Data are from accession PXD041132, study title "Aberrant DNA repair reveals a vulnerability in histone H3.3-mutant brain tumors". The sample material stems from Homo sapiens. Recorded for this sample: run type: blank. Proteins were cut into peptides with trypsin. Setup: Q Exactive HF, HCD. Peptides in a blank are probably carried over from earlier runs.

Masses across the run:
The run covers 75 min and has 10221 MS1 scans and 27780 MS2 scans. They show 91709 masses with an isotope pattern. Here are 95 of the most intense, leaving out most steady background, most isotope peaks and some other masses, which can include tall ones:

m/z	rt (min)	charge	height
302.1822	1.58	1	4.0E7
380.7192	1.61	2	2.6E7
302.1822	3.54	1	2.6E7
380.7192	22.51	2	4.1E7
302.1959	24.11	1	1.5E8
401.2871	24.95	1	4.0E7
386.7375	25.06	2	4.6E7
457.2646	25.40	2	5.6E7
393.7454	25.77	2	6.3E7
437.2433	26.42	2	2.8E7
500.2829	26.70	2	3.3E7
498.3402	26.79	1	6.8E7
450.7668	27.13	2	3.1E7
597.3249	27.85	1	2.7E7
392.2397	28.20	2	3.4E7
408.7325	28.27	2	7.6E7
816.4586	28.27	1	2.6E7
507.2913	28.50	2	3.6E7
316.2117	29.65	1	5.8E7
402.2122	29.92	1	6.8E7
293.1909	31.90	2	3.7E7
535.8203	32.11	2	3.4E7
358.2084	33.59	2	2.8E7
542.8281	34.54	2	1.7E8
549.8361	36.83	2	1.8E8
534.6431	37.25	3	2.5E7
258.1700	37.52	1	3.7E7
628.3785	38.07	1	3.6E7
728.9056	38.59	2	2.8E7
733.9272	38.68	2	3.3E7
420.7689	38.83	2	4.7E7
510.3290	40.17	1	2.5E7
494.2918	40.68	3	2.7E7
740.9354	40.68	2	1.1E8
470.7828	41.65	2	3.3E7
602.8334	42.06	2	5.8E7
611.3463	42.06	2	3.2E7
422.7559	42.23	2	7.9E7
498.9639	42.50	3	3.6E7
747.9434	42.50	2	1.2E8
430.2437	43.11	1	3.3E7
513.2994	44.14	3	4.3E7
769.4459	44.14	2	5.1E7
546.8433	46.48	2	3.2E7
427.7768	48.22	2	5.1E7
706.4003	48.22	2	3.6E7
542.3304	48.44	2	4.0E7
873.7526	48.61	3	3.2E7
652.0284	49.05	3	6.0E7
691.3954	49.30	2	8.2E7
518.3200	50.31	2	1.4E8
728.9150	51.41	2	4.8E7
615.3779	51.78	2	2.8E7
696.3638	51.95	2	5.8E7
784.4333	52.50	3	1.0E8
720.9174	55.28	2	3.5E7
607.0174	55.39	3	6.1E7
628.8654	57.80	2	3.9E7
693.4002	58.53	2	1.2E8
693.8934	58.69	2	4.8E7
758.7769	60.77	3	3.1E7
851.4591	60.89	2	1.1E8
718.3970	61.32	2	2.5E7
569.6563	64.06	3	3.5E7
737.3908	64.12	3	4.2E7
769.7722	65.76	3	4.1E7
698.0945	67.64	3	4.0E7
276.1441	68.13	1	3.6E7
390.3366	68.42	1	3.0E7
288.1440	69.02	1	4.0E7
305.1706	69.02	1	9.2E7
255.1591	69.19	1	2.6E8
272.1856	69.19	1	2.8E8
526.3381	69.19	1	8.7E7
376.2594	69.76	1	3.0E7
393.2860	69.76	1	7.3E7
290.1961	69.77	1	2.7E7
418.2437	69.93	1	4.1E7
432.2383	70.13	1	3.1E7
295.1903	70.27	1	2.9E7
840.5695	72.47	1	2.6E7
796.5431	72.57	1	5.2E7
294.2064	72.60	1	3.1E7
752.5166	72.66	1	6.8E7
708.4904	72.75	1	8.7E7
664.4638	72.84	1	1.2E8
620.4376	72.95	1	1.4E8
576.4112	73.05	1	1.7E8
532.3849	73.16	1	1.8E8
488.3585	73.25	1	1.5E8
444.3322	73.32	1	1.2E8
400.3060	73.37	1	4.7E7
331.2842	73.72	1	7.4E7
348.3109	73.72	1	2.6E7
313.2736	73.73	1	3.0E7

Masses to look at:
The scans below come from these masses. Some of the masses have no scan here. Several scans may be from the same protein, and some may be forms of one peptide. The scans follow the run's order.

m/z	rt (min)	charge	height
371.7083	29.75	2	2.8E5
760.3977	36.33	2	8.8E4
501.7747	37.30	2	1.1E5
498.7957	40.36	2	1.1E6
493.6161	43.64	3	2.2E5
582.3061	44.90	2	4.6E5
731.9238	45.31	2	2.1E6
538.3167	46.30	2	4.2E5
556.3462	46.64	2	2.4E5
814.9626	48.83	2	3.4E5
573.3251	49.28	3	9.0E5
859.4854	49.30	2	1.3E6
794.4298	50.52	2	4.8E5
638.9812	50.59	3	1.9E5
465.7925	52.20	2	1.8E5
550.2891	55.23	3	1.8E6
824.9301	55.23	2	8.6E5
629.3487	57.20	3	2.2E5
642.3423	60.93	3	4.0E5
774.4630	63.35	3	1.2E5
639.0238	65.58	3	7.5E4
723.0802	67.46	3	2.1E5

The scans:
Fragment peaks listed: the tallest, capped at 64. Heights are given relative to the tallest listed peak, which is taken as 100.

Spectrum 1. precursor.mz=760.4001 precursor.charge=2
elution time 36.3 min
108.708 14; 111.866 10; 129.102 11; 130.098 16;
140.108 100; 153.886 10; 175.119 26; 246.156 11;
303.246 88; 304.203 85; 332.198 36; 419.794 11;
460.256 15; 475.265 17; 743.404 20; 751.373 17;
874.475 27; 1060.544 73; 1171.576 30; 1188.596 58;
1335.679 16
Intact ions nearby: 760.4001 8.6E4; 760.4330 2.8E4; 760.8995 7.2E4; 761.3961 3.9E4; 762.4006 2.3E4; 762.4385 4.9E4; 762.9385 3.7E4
Interpreted peaks: y1 +R at 175.119; y2 +A at 246.156; y5 +SAA at 475.265; y8 +NTK(+56.03) at 874.475; y10 +GE at 1060.544; y11 +Q at 1188.596; y12 +F at 1335.679; b2 +K(+56.03)F at 332.198; b3 +Q at 460.256; y7-NH3 at 743.404; y11-NH3 at 1171.576; a2 at 304.203
Proposed peptides:
1. K(+56.03)FQGENTK(+56.03)SAAAR (prob. 75%)
2. (+56.03)-KFQGENTK(+56.03)SAAAR (prob. 15%)
From: Coiled-coil domain-containing protein 124 (CCDC124, Q96CT7)

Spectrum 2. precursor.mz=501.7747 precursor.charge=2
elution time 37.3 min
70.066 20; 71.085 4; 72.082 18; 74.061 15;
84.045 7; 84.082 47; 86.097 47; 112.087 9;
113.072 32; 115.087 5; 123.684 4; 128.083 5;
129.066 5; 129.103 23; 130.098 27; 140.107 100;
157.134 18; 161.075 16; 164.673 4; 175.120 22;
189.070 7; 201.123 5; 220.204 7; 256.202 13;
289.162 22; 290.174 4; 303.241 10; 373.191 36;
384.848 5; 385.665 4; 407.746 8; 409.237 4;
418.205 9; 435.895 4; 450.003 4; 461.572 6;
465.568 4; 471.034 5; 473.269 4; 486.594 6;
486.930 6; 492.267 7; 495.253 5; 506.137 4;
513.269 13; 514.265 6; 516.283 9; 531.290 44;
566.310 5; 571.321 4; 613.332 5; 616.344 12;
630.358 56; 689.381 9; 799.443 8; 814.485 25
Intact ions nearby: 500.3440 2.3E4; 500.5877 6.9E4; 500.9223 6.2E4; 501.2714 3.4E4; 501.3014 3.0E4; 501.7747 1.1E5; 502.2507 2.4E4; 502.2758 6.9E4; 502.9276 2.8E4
Interpreted peaks: y1 +R at 175.120; y2 +N at 289.162; y3 +E at 418.205; y4 +I at 531.290; y5 +V at 630.358; y6 +K(+56.03) at 814.485; y6++ at 407.746; y7++ +M at 473.269; b2 +GM at 189.070; b3 +K(+56.03) at 373.191; y4-NH3 at 514.265; y5-NH3 at 613.332; a2 at 161.075; imm(V) at 72.082; imm(E-H2O) at 84.045; imm(L/I) at 86.097; imm(R-NH3) at 112.087
Proposed peptides:
1. GMK(+56.03)VIENR (prob. 90%)
From: Isoform 2 of Tropomyosin alpha-3 chain (TPM3, P06753-2) (or a close relative)

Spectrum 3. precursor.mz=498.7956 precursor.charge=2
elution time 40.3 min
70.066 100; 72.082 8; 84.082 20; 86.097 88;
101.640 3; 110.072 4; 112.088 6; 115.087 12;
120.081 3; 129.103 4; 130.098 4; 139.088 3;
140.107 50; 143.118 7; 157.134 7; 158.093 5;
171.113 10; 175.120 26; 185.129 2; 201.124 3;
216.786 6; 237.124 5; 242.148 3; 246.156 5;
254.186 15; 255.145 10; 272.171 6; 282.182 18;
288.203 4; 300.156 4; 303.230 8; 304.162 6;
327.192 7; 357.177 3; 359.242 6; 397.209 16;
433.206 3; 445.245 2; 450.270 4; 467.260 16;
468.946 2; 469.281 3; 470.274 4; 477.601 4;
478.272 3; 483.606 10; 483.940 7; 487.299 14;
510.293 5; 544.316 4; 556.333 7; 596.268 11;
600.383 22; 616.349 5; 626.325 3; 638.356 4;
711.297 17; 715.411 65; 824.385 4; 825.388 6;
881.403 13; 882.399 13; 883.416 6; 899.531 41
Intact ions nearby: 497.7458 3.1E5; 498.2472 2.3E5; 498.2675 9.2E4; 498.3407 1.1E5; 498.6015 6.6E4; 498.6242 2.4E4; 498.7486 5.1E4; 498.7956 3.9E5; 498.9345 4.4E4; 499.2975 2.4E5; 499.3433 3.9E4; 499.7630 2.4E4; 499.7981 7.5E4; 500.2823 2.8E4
Interpreted peaks: y1 +R at 175.120; y2 +A at 246.156; y3 +L at 359.242; y4 +Q at 487.299; y5 +I at 600.383; y6 +D at 715.411; y7 +K(+56.03) at 899.531; y7++ at 450.270; b2 +PK(+56.03) at 282.182; b3 +D at 397.209; b4 +I at 510.293; b5 +Q at 638.356; y1-NH3 at 158.093; y4-NH3 at 470.274; a2 at 254.186; int LA-CO at 157.134; int LA at 185.129; int IQ at 242.148; int K(+56.03)D at 300.156; int DIQ at 357.177; imm(P) at 70.066; imm(L/I) at 86.097; imm(R-NH3) at 112.088
Proposed peptides:
1. PK(+56.03)DIQLAR (prob. 90%)
From: Histone H3.1 (H3C1, P68431) (or a close relative)

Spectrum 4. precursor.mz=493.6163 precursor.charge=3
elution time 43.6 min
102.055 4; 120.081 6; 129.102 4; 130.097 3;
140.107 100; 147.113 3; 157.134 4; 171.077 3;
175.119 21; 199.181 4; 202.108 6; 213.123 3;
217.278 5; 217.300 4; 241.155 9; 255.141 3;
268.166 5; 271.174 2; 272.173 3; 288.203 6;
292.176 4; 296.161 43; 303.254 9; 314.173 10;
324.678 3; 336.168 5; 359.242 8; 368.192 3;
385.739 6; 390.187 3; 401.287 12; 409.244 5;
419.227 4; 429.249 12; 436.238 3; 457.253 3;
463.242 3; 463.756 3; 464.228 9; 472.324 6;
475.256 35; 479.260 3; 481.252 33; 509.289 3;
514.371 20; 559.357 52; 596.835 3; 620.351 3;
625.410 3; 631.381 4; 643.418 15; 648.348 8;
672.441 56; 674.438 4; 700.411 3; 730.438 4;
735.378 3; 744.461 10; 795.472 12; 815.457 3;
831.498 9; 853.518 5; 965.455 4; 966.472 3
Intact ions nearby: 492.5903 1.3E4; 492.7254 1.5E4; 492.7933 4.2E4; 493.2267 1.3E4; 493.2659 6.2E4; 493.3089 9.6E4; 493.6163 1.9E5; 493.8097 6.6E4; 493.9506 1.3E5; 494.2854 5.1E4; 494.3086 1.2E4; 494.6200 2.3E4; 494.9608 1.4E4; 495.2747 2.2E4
Interpreted peaks: y1 +R at 175.119; y2 +I at 288.203; y3 +L at 401.287; y4 +L at 514.371; y5 +E at 643.418; y6 +T at 744.461; y7 +S at 831.498; b4 at 648.348; b4++ at 324.678; b5 +S at 735.378; b5++ at 368.192; y2-NH3 at 271.174; y5-H2O at 625.410; a2 at 292.176; a4 at 620.351; imm(E) at 102.055
Proposed peptides:
1. RYQK(+72.02)STELLIR (prob. 70%)
From: Histone H3.1 (H3C1, P68431) (or a close relative), if the peptide is right

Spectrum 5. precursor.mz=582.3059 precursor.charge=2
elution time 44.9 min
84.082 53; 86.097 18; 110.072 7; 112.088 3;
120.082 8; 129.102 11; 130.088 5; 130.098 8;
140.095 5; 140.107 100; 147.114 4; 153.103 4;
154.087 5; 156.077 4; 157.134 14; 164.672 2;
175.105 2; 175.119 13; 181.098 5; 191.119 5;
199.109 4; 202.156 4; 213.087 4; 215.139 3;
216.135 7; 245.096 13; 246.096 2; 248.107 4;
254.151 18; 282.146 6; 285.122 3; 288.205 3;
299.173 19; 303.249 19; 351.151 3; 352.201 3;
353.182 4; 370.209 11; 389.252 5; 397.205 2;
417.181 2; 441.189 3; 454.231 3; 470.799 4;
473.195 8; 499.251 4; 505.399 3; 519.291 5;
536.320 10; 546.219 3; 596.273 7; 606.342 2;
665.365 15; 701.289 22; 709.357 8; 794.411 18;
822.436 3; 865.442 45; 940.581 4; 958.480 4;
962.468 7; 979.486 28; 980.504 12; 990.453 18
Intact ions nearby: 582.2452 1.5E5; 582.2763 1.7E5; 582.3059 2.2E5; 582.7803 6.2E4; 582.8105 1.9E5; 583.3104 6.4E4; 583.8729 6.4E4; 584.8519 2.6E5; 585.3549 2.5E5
Interpreted peaks: y1 +R at 175.119; y2 +L at 288.205; y3 +T at 389.252; y4 +F at 536.320; y5 +E at 665.365; y6 +E at 794.411; y7 +A at 865.442; y8 +N at 979.486; b2 +K(+56.03)N at 299.173; b3 +A at 370.209; b4 +E at 499.251; y4-NH3 at 519.291; y8-NH3 at 962.468; b2-NH3 at 282.146; b3-H2O at 352.201; b3-NH3 at 353.182; a1 at 157.134; imm(L/I) at 86.097; imm(R-NH3) at 112.088; imm(F) at 120.082
Proposed peptides:
1. K(+56.03)NAEEFTLR (prob. 85%)
From: Ubiquitin/ISG15-conjugating enzyme E2 L6 (UBE2L6, O14933)

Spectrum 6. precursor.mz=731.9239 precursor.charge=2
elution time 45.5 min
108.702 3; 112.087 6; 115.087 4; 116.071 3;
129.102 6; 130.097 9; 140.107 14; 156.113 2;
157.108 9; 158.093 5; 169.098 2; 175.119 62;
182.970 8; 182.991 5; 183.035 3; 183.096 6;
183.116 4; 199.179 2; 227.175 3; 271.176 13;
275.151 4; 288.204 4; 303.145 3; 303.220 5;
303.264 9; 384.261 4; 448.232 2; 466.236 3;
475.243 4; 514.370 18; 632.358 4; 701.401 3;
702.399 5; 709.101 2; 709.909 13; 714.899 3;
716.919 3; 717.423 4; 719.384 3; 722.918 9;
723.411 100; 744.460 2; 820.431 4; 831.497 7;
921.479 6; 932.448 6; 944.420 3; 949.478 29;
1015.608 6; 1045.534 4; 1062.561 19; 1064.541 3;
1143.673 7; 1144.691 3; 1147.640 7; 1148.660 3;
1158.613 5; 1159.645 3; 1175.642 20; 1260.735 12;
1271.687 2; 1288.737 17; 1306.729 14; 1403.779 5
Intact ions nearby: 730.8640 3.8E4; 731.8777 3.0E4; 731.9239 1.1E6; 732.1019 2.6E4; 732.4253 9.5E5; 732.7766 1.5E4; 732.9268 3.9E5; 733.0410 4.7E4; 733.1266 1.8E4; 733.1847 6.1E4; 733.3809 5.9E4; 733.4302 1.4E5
Interpreted peaks: y1 +R at 175.119; y2 +I at 288.204; y4 +LL at 514.370; y6 +TE at 744.460; y7 +S at 831.497; y8 +K(+56.03) at 1015.608; y9 +Q at 1143.673; y10 +Y at 1306.729; b3 +RYQ at 448.232; b4 +K(+56.03) at 632.358; b5 +S at 719.384; b6 +T at 820.431; b7 +E at 949.478; b7++ at 475.243; b8 +L at 1062.561; b9 +L at 1175.642; b10 +I at 1288.737; y1-H2O at 157.108; y1-NH3 at 158.093; y2-NH3 at 271.176; y3-NH3 at 384.261; b2-NH3 at 303.145; b7-NH3 at 932.448; b7-H2O++ at 466.236; b8-NH3 at 1045.534; b9-NH3 at 1158.613; b10-NH3 at 1271.687; a7 at 921.479; a10 at 1260.735; p-H2O++ at 722.918; p-NH3++ at 723.411; int LL-CO at 199.179; int LL at 227.175; imm(R-NH3) at 112.087
Proposed peptides:
1. RYQK(+56.03)STELLIR (prob. 90%)
From: Histone H3.1 (H3C1, P68431) (or a close relative)

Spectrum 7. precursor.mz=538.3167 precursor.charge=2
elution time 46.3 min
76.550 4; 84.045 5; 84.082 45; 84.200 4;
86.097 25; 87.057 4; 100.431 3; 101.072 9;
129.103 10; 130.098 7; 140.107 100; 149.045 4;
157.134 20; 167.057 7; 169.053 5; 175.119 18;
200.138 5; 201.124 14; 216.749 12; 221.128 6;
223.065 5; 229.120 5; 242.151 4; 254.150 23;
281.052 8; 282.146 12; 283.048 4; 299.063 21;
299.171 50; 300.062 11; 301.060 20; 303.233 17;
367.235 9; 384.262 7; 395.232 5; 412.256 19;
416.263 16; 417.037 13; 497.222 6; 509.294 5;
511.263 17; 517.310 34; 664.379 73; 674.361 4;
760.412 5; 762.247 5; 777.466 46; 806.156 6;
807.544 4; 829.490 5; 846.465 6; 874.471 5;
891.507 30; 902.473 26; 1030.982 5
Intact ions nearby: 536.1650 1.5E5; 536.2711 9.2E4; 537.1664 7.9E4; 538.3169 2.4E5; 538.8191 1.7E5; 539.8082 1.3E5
Interpreted peaks: y1 +R at 175.119; y3 +GK(+56.03) at 416.263; y4 +T at 517.310; y5 +F at 664.379; y6 +I at 777.466; y7 +N at 891.507; b2 +K(+56.03)N at 299.171; b3 +I at 412.256; b2-NH3 at 282.146; b3-NH3 at 395.232; a1 at 157.134; a3 at 384.262; int GK(+56.03) at 242.151; imm(L/I) at 86.097; imm(N) at 87.057
Proposed peptides:
1. K(+56.03)NIFTGK(+56.03)R (prob. 90%)
From: Small ribosomal subunit protein mS31 (MRPS31, Q92665)

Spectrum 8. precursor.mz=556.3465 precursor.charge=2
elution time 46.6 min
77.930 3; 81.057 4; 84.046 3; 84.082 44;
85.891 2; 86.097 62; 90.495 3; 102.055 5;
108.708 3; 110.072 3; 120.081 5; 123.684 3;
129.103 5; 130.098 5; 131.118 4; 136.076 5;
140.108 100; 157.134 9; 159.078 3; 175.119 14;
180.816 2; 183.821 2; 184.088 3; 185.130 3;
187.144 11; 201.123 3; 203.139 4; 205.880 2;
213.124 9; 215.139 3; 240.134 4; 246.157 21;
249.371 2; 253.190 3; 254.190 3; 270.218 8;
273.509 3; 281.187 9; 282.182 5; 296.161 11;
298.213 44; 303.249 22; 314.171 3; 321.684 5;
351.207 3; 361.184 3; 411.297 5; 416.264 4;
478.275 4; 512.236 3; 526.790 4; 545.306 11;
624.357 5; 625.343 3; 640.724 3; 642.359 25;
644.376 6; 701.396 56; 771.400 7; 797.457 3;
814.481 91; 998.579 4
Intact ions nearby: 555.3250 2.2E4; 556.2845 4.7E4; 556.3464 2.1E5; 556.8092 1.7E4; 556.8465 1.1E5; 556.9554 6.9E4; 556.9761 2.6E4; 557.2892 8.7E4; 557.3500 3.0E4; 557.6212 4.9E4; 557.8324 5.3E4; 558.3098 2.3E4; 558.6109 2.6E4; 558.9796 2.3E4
Interpreted peaks: y1 +R at 175.119; y2 +A at 246.157; y3 +D at 361.184; y4 +K(+56.03) at 545.306; y5 +V at 644.376; y6 +G at 701.396; y7 +L at 814.481; b2 +LK(+56.03) at 298.213; b3 +L at 411.297; y7-NH3 at 797.457; b2-NH3 at 281.187; a2 at 270.218; imm(L/I) at 86.097
Proposed peptides:
1. LK(+56.03)LGVK(+56.03)DAR (prob. 90%)
From: Polymerase delta-interacting protein 3 (POLDIP3, Q9BY77)

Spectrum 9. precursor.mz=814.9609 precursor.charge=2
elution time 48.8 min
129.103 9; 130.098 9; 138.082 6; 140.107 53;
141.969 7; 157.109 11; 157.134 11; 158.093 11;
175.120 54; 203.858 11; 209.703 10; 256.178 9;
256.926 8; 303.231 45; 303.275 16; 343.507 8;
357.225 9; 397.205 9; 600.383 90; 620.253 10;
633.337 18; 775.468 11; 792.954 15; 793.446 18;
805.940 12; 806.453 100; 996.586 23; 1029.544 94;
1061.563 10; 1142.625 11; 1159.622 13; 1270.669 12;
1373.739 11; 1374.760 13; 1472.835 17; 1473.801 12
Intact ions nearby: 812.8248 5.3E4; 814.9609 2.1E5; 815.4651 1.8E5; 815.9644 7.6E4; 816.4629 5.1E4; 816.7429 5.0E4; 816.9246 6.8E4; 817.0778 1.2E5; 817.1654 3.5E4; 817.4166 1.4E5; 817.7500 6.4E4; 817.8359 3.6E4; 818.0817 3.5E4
Against scan 3, the neutral mass is about 632.33 Da heavier. Recurring here: scan 3's y1 and y5. Moved by the same mass: scan 3's b3 to 1029.544 (b8 here), b4 to 1142.625 (b9 here).
Interpreted peaks: y1 +R at 175.120; y5 at 600.383; y9 at 1159.622; y11 +TI at 1373.739; y12 +V at 1472.835; b2 +RV at 256.178; b3 +T at 357.225; b8 at 1029.544; b9 +I at 1142.625; y1-H2O at 157.109; y1-NH3 at 158.093; p-NH3++ at 806.453
Proposed peptides:
1. RVTIM(+15.99)PK(+72.02)DIQLAR (prob. 75%)
From: Histone H3.1 (H3C1, P68431) (or a close relative), if the peptide is right

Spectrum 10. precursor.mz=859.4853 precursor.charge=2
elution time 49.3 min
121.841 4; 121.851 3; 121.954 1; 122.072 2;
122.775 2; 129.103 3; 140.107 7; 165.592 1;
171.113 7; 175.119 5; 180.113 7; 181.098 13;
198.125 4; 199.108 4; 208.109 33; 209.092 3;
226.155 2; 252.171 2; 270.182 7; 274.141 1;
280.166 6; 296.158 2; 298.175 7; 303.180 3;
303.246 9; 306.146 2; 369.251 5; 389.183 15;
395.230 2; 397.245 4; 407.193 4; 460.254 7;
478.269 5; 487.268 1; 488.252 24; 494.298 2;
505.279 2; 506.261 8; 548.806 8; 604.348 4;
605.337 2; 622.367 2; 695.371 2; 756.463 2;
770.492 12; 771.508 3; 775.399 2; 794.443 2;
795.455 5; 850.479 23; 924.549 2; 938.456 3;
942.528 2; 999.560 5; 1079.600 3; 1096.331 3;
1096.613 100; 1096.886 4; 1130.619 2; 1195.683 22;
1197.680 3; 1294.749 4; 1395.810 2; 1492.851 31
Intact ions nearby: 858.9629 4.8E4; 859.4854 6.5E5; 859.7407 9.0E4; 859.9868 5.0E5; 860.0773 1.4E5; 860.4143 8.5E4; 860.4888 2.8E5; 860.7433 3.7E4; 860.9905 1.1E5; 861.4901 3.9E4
Interpreted peaks: y1 +R at 175.119; y2 +Q at 303.180; y6 at 770.492; y9 +GGD at 999.560; y10 +P at 1096.613; y10++ at 548.806; y11 +V at 1195.683; y12 +V at 1294.749; y13 +T at 1395.810; y14 +P at 1492.851; y15++ +P at 795.455; b2-H2O at 208.109; b2-NH3 at 209.092; b3-NH3 at 306.146; b4-NH3 at 407.193; b5-H2O at 505.279; b5-NH3 at 506.261; b6-H2O at 604.348; b6-NH3 at 605.337; a2 at 198.125; p-H2O++ at 850.479; int PT-CO at 171.113; int PT-H2O at 181.098; int PT at 199.108; int PTV-H2O at 280.166; int PTV at 298.175; int LAK(+56.03) at 369.251; int PPTV at 395.230; int PTVV at 397.245; int PPTVV at 494.298
Proposed peptides:
1. QPPTVVPGGDLAK(+56.03)VQR (prob. 90%)
From: Tubulin alpha-1A chain (TUBA1A, Q71U36) (or a close relative)

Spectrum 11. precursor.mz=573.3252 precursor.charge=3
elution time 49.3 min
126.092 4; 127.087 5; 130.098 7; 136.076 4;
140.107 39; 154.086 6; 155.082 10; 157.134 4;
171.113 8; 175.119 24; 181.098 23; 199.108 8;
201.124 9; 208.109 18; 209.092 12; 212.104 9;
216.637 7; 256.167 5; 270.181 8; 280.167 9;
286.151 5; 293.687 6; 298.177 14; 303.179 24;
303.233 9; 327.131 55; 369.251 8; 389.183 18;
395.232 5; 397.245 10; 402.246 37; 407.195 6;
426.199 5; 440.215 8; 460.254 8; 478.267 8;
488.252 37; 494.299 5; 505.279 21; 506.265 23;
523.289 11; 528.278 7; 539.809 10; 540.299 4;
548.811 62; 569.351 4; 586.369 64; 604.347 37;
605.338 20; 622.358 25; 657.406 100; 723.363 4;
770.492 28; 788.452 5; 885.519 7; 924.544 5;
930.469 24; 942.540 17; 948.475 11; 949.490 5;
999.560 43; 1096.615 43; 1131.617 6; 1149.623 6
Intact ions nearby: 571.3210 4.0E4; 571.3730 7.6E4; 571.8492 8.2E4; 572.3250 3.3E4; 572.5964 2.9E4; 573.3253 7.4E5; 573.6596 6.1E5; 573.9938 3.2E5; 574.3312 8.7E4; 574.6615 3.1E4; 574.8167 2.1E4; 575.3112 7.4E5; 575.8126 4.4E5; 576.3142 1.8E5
Same neutral mass as scan 10, at another charge and at about the same time. Shared peaks include scan 10's y1, y2, y6, y9, y10 and y10++.
Interpreted peaks: y1 +R at 175.119; y2 +Q at 303.179; y3 +V at 402.246; y4 +K(+56.03) at 586.369; y4++ at 293.687; y5 +A at 657.406; y6 +L at 770.492; y7 +D at 885.519; y8 +G at 942.540; y9 +G at 999.560; y10 +P at 1096.615; y10++ at 548.811; b5 at 523.289; b6 +V at 622.358; b10 at 948.475; y2-NH3 at 286.151; y10-H2O++ at 539.809; y10-NH3++ at 540.299; b2-H2O at 208.109; b2-NH3 at 209.092; b4-NH3 at 407.195; b5-H2O at 505.279; b5-NH3 at 506.265; b6-H2O at 604.347; b10-H2O at 930.469; int PG-CO at 127.087; int PG at 155.082; int PT-CO at 171.113; int PT-H2O at 181.098; int PT at 199.108; int TV at 201.124; int PGG at 212.104; int AK(+56.03) at 256.167; int PTV-H2O at 280.167; int PTV at 298.177; int PGGD at 327.131; int LAK(+56.03) at 369.251; int PPTV at 395.232; int PTVV at 397.245; int PGGDL at 440.215; int PPTVV at 494.299
Proposed peptides:
1. QPPTVVPGGDLAK(+56.03)VQR (prob. 90%)
From: Tubulin alpha-1A chain (TUBA1A, Q71U36) (or a close relative)

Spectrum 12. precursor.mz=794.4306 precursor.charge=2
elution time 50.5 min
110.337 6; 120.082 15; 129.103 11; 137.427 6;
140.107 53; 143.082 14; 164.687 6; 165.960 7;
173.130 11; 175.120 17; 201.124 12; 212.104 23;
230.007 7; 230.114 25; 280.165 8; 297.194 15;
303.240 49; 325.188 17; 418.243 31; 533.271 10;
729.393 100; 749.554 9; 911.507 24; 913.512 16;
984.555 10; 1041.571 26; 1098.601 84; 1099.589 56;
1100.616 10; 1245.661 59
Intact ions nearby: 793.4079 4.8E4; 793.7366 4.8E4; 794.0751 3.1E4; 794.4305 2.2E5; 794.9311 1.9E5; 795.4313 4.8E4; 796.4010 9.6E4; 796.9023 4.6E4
Interpreted peaks: y1 +R at 175.120; y4 +TAA at 418.243; y5 +D at 533.271; y7 +PV at 729.393; y8 +K(+56.03) at 913.512; y9 +A at 984.555; y10 +G at 1041.571; y11 +G at 1098.601; y12 +F at 1245.661; b2 +AA at 143.082; b3 +S at 230.114; b3-H2O at 212.104; b4-H2O at 325.188; int SI-CO at 173.130; int SI at 201.124; imm(F) at 120.082
Proposed peptides:
1. AASIFGGAK(+56.03)PVDTAAR (prob. 90%)
From: Eukaryotic translation initiation factor 4B (EIF4B, P23588)

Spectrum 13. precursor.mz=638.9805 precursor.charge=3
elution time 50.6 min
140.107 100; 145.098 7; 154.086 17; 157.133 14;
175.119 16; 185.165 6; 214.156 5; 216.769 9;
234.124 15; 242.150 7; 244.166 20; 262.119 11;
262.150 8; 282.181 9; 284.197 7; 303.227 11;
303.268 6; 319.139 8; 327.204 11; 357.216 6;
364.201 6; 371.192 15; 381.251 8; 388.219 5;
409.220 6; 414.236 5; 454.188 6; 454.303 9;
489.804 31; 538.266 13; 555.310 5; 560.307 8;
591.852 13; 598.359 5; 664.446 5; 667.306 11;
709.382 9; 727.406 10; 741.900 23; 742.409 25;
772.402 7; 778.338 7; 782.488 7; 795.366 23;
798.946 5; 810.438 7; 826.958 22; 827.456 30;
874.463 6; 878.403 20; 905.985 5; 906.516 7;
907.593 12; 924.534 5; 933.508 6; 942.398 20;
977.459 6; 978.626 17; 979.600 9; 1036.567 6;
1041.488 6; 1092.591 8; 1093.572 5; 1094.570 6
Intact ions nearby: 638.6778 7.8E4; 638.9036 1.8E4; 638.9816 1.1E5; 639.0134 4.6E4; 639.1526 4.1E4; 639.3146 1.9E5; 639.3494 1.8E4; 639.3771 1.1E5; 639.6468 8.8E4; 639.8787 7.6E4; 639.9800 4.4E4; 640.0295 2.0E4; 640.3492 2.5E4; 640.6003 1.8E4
Interpreted peaks: y1 +R at 175.119; y2 +S at 262.150; y3 +F at 409.220; y4 +E at 538.266; y5 +E at 667.306; y6 +Q at 795.366; y7 +M(+15.99) at 942.398; b3 +TAK(+56.03) at 357.216; b4 +G at 414.236; b6 +EK(+56.03) at 727.406; b6++ at 364.201; b7 +F at 874.463; y6-NH3 at 778.338; y7-CH4SO at 878.403; b6-H2O at 709.382; a2 at 145.098; int K(+56.03)GE at 371.192; int K(+56.03)GEK(+56.03) at 555.310; int EK(+56.03)FV at 560.307
Proposed peptides:
1. TAK(+56.03)GEK(+56.03)FVM(+15.99)QEEFSR (prob. 85%)
From: Protein disulfide-isomerase A3 (PDIA3, P30101)

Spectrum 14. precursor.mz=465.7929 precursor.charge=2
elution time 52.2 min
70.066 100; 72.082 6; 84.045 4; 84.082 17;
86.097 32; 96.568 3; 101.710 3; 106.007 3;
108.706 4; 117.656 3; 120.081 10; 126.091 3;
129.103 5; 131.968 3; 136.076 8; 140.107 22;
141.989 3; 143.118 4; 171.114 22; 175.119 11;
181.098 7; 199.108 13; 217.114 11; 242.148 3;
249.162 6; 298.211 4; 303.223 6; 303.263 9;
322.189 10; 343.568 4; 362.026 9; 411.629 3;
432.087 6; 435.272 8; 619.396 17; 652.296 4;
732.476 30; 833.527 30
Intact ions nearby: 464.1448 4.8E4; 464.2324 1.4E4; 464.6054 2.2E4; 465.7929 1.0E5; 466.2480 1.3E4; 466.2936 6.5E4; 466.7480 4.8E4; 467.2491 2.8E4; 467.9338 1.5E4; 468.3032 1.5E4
Interpreted peaks: y1 +R at 175.119; y2 +F at 322.189; y3 +I at 435.272; y4 +K(+56.03) at 619.396; y5 +L at 732.476; y6 +T at 833.527; b2 +PT at 199.108; b2-H2O at 181.098; a2 at 171.114; int LK(+56.03) at 298.211; imm(P) at 70.066; imm(L/I) at 86.097; imm(F) at 120.081
Proposed peptides:
1. PTLK(+56.03)IFR (prob. 60%)
2. PTLK(+56.03)LFR (prob. 30%)
From: Protein disulfide-isomerase A3 (PDIA3, P30101) (or a close relative)

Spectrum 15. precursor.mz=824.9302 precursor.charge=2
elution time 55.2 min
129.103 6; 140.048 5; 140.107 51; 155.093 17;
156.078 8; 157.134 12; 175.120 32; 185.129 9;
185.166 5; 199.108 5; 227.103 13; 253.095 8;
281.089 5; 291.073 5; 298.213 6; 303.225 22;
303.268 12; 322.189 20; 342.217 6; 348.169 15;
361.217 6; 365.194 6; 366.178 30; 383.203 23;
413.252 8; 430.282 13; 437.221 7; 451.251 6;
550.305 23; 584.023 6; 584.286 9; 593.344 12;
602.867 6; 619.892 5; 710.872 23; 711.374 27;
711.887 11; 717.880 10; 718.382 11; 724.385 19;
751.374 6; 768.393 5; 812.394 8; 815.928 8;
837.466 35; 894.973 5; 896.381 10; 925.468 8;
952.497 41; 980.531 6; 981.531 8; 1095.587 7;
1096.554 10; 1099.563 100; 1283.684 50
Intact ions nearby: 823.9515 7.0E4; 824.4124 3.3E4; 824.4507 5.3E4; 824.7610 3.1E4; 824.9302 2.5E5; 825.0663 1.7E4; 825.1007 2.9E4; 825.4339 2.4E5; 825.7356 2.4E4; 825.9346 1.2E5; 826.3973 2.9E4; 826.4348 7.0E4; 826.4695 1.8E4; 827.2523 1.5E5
Interpreted peaks: y1 +R at 175.120; y3 +AK(+56.03) at 430.282; y4 +Y at 593.344; y5 +M at 724.385; y6 +L at 837.466; y7 +D at 952.497; y8 +F at 1099.563; y9 +K(+56.03) at 1283.684; y10++ +H at 710.872; y11++ +D at 768.393; b3 +LDH at 366.178; b4 +K(+56.03) at 550.305; b6 +FD at 812.394; b7 +L at 925.468; y2-NH3 at 342.217; y3-NH3 at 413.252; b3-H2O at 348.169; p-H2O++ at 815.928; int DH at 253.095; int HK(+56.03) at 322.189; int DHK(+56.03)F at 584.286; y10++ isotope at 711.374
Proposed peptides:
1. LDHK(+56.03)FDLMYAK(+56.03)R (prob. 90%)
From: Tubulin alpha-1A chain (TUBA1A, Q71U36) (or a close relative)

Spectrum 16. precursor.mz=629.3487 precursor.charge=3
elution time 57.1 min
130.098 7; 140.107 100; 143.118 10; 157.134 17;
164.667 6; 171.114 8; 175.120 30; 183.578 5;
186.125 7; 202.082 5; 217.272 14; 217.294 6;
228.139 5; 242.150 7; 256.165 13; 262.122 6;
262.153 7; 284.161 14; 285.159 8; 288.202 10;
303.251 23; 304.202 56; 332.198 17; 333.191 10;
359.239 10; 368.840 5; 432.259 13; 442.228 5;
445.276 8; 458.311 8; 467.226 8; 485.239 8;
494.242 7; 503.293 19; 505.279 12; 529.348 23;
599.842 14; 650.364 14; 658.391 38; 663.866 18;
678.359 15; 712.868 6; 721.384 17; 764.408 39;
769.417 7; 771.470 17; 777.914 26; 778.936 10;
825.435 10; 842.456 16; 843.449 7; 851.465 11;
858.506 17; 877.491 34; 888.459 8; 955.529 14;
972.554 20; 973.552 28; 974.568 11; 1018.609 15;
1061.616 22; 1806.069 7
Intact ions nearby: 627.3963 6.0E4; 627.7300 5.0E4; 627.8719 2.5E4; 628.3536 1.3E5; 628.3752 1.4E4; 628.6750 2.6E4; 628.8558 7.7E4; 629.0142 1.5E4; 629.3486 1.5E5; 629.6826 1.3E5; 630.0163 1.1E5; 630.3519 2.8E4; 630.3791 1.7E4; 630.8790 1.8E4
Interpreted peaks: y1 +R at 175.120; y2 +S at 262.153; y3 +A at 333.191; y4 +V at 432.259; y5 +A at 503.293; y6 +F at 650.364; y7 +N at 764.408; y8 +L at 877.491; y9 +K(+56.03) at 1061.616; y10++ +H at 599.842; y12++ +AG at 663.866; y13++ +D at 721.384; y14++ +L at 777.914; y15++ +F at 851.465; b2 +K(+56.03)F at 332.198; b3 +L at 445.276; b7 at 825.435; b8++ +K(+56.03) at 505.279; y13-NH3++ at 712.868; y14-NH3++ at 769.417; y15-H2O++ at 842.456; a1 at 157.134; a2 at 304.202; int AV-CO at 143.118; int AV at 171.114; int AVA at 242.150; int NF at 262.122
Proposed peptides:
1. K(+56.03)FLDAGHK(+56.03)LNFAVASR (prob. 85%)
2. (+56.03)-KFLDAGHK(+56.03)LNFAVASR (prob. 5%)
From: Protein disulfide-isomerase A3 (PDIA3, P30101)

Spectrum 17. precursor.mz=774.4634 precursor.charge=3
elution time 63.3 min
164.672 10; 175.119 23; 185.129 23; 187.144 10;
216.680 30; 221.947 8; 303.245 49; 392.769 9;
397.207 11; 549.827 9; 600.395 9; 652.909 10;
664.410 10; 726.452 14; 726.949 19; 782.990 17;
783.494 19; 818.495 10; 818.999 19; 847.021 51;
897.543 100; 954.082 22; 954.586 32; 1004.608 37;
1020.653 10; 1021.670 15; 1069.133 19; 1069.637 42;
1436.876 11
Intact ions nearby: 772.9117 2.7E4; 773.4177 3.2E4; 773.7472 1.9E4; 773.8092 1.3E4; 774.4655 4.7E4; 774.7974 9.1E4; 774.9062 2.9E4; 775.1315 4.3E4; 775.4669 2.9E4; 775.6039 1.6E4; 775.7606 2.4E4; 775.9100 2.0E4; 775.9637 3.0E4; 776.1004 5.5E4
Interpreted peaks: y1 +R at 175.119; y9 at 1020.653; y11++ +QR at 652.909; y12++ +F at 726.452; y13++ +L at 782.990; y14++ +A at 818.495; y15++ +G at 847.021; y16++ +T at 897.543; y17++ +L at 954.082; y18++ +T at 1004.608; y19++ +E at 1069.133; b2 +AL at 185.129; b4-H2O at 397.207; y12++ isotope at 726.949; y13++ isotope at 783.494; y14++ isotope at 818.999; y17++ isotope at 954.586; y19++ isotope at 1069.637
Proposed peptides:
1. ALETLTGALFQRPPLIAAVK(+56.03)R (prob. 50%)
From: H/ACA ribonucleoprotein complex subunit DKC1 (DKC1, O60832), if the peptide is right

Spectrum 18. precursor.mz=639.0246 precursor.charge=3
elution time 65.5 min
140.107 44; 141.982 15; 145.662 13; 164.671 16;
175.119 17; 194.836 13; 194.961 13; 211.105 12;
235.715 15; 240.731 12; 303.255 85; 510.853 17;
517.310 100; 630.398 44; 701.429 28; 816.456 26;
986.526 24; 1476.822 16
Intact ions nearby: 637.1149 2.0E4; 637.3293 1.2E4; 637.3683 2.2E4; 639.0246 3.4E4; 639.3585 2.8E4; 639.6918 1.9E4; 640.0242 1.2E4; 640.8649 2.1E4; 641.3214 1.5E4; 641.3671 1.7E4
Interpreted peaks: y1 +R at 175.119; y4 +GTK(+56.03) at 517.310; y5 +I at 630.398; y6 +A at 701.429; y7 +D at 816.456; b9 at 986.526
Proposed peptides:
1. APSIIFIDELDAIGTK(+56.03)R (prob. 40%)
From: 26S proteasome regulatory subunit 6A (PSMC3, P17980), if the peptide is right

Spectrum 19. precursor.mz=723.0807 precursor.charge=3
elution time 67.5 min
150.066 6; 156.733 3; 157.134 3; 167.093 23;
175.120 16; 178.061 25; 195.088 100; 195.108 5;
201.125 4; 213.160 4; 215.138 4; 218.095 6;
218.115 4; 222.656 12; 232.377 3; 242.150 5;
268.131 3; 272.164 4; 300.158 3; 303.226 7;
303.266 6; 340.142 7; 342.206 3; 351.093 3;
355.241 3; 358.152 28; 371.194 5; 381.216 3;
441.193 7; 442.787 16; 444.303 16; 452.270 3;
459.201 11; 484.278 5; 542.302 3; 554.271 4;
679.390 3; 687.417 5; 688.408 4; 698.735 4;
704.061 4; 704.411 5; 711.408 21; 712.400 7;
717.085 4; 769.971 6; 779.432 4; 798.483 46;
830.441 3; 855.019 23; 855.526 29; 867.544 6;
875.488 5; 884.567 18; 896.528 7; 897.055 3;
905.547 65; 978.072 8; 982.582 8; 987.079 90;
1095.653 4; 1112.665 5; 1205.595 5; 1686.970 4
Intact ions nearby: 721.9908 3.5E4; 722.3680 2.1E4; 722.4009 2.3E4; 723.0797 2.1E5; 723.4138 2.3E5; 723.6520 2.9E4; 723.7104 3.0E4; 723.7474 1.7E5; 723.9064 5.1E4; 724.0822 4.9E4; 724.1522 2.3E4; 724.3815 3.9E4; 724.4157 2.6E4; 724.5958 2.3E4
Interpreted peaks: y1 +R at 175.120; y3 +RI at 444.303; y3++ at 222.656; y7 at 884.567; y7++ at 442.787; y9 +ID at 1112.665; y12++ +K(+56.03)EI at 769.971; y13++ +G at 798.483; y14++ +I at 855.019; y15++ +T at 905.547; y16++ +Y at 987.079; b2 +GH at 195.088; b3 +Y at 358.152; b4 +T at 459.201; y4-NH3 at 542.302; y7-NH3 at 867.544; y8-NH3 at 982.582; y9-NH3 at 1095.653; y15-H2O++ at 896.528; y16-H2O++ at 978.072; b3-H2O at 340.142; b4-H2O at 441.193; b5-H2O at 554.271; a2 at 167.093; p-H2O+++ at 717.085; int LV at 213.160; int TI at 215.138; int GK(+56.03) at 242.150; int IID at 342.206; int GK(+56.03)E at 371.194; int IGK(+56.03)E at 484.278; y14++ isotope at 855.526
Proposed peptides:
1. GHYTIGK(+56.03)EIIDLVLDRIR (prob. 90%)
From: Tubulin alpha-1A chain (TUBA1A, Q71U36) (or a close relative)

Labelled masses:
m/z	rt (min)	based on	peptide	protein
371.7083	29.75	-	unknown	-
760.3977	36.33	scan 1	K(+56.03)FQGENTK(+56.03)SAAAR (site uncertain)	CCDC124
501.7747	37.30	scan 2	GMK(+56.03)VIENR	TPM3 (or a close relative)
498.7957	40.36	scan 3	PK(+56.03)DIQLAR	H3C1 (or a close relative)
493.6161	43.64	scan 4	RYQK(+72.02)STELLIR (uncertain)	H3C1 (or a close relative), if the peptide is right
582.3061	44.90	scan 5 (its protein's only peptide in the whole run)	K(+56.03)NAEEFTLR	UBE2L6 (rests on one peptide)
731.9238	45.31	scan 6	RYQK(+56.03)STELLIR	H3C1 (or a close relative)
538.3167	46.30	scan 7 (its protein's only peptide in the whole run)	K(+56.03)NIFTGK(+56.03)R	MRPS31 (rests on one peptide)
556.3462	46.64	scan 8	LK(+56.03)LGVK(+56.03)DAR	POLDIP3
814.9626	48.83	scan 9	RVTIM(+15.99)PK(+72.02)DIQLAR (uncertain)	H3C1 (or a close relative), if the peptide is right
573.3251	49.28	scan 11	QPPTVVPGGDLAK(+56.03)VQR	TUBA1A (or a close relative)
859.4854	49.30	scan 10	QPPTVVPGGDLAK(+56.03)VQR	TUBA1A (or a close relative)
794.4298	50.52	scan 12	AASIFGGAK(+56.03)PVDTAAR	EIF4B
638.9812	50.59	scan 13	TAK(+56.03)GEK(+56.03)FVM(+15.99)QEEFSR	PDIA3
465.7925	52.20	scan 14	PTLK(+56.03)IFR (I or L uncertain)	PDIA3 (or a close relative)
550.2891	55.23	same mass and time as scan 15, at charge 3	LDHK(+56.03)FDLMYAK(+56.03)R	TUBA1A (or a close relative)
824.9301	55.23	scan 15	LDHK(+56.03)FDLMYAK(+56.03)R	TUBA1A (or a close relative)
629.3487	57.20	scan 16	K(+56.03)FLDAGHK(+56.03)LNFAVASR (site uncertain)	PDIA3
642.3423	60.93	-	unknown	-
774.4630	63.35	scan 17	ALETLTGALFQRPPLIAAVK(+56.03)R (uncertain)	DKC1, if the peptide is right
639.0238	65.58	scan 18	APSIIFIDELDAIGTK(+56.03)R (only a guess)	PSMC3, if the peptide is right
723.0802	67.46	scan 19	GHYTIGK(+56.03)EIIDLVLDRIR	TUBA1A (or a close relative)

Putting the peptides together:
- Scans 3 and 6: 2 peptides of Histone H3.1 (H3C1, P68431). These scans cover residues 54-64 and 122-129 of its 136 residues. Each could also come from a close relative. Scans 4 and 9 may belong here too.
- Scans 10, 11, 15 and 19: 3 peptides of Tubulin alpha-1A chain (TUBA1A, Q71U36). These scans cover residues 106-123, 358-373 and 391-402 of its 451 residues. Each could also come from a close relative.
- Scans 13, 14 and 16: 3 peptides of Protein disulfide-isomerase A3 (PDIA3, P30101). These scans cover residues 101-107, 289-304 and 330-344 of its 505 residues. 1 of the peptides could also come from a close relative.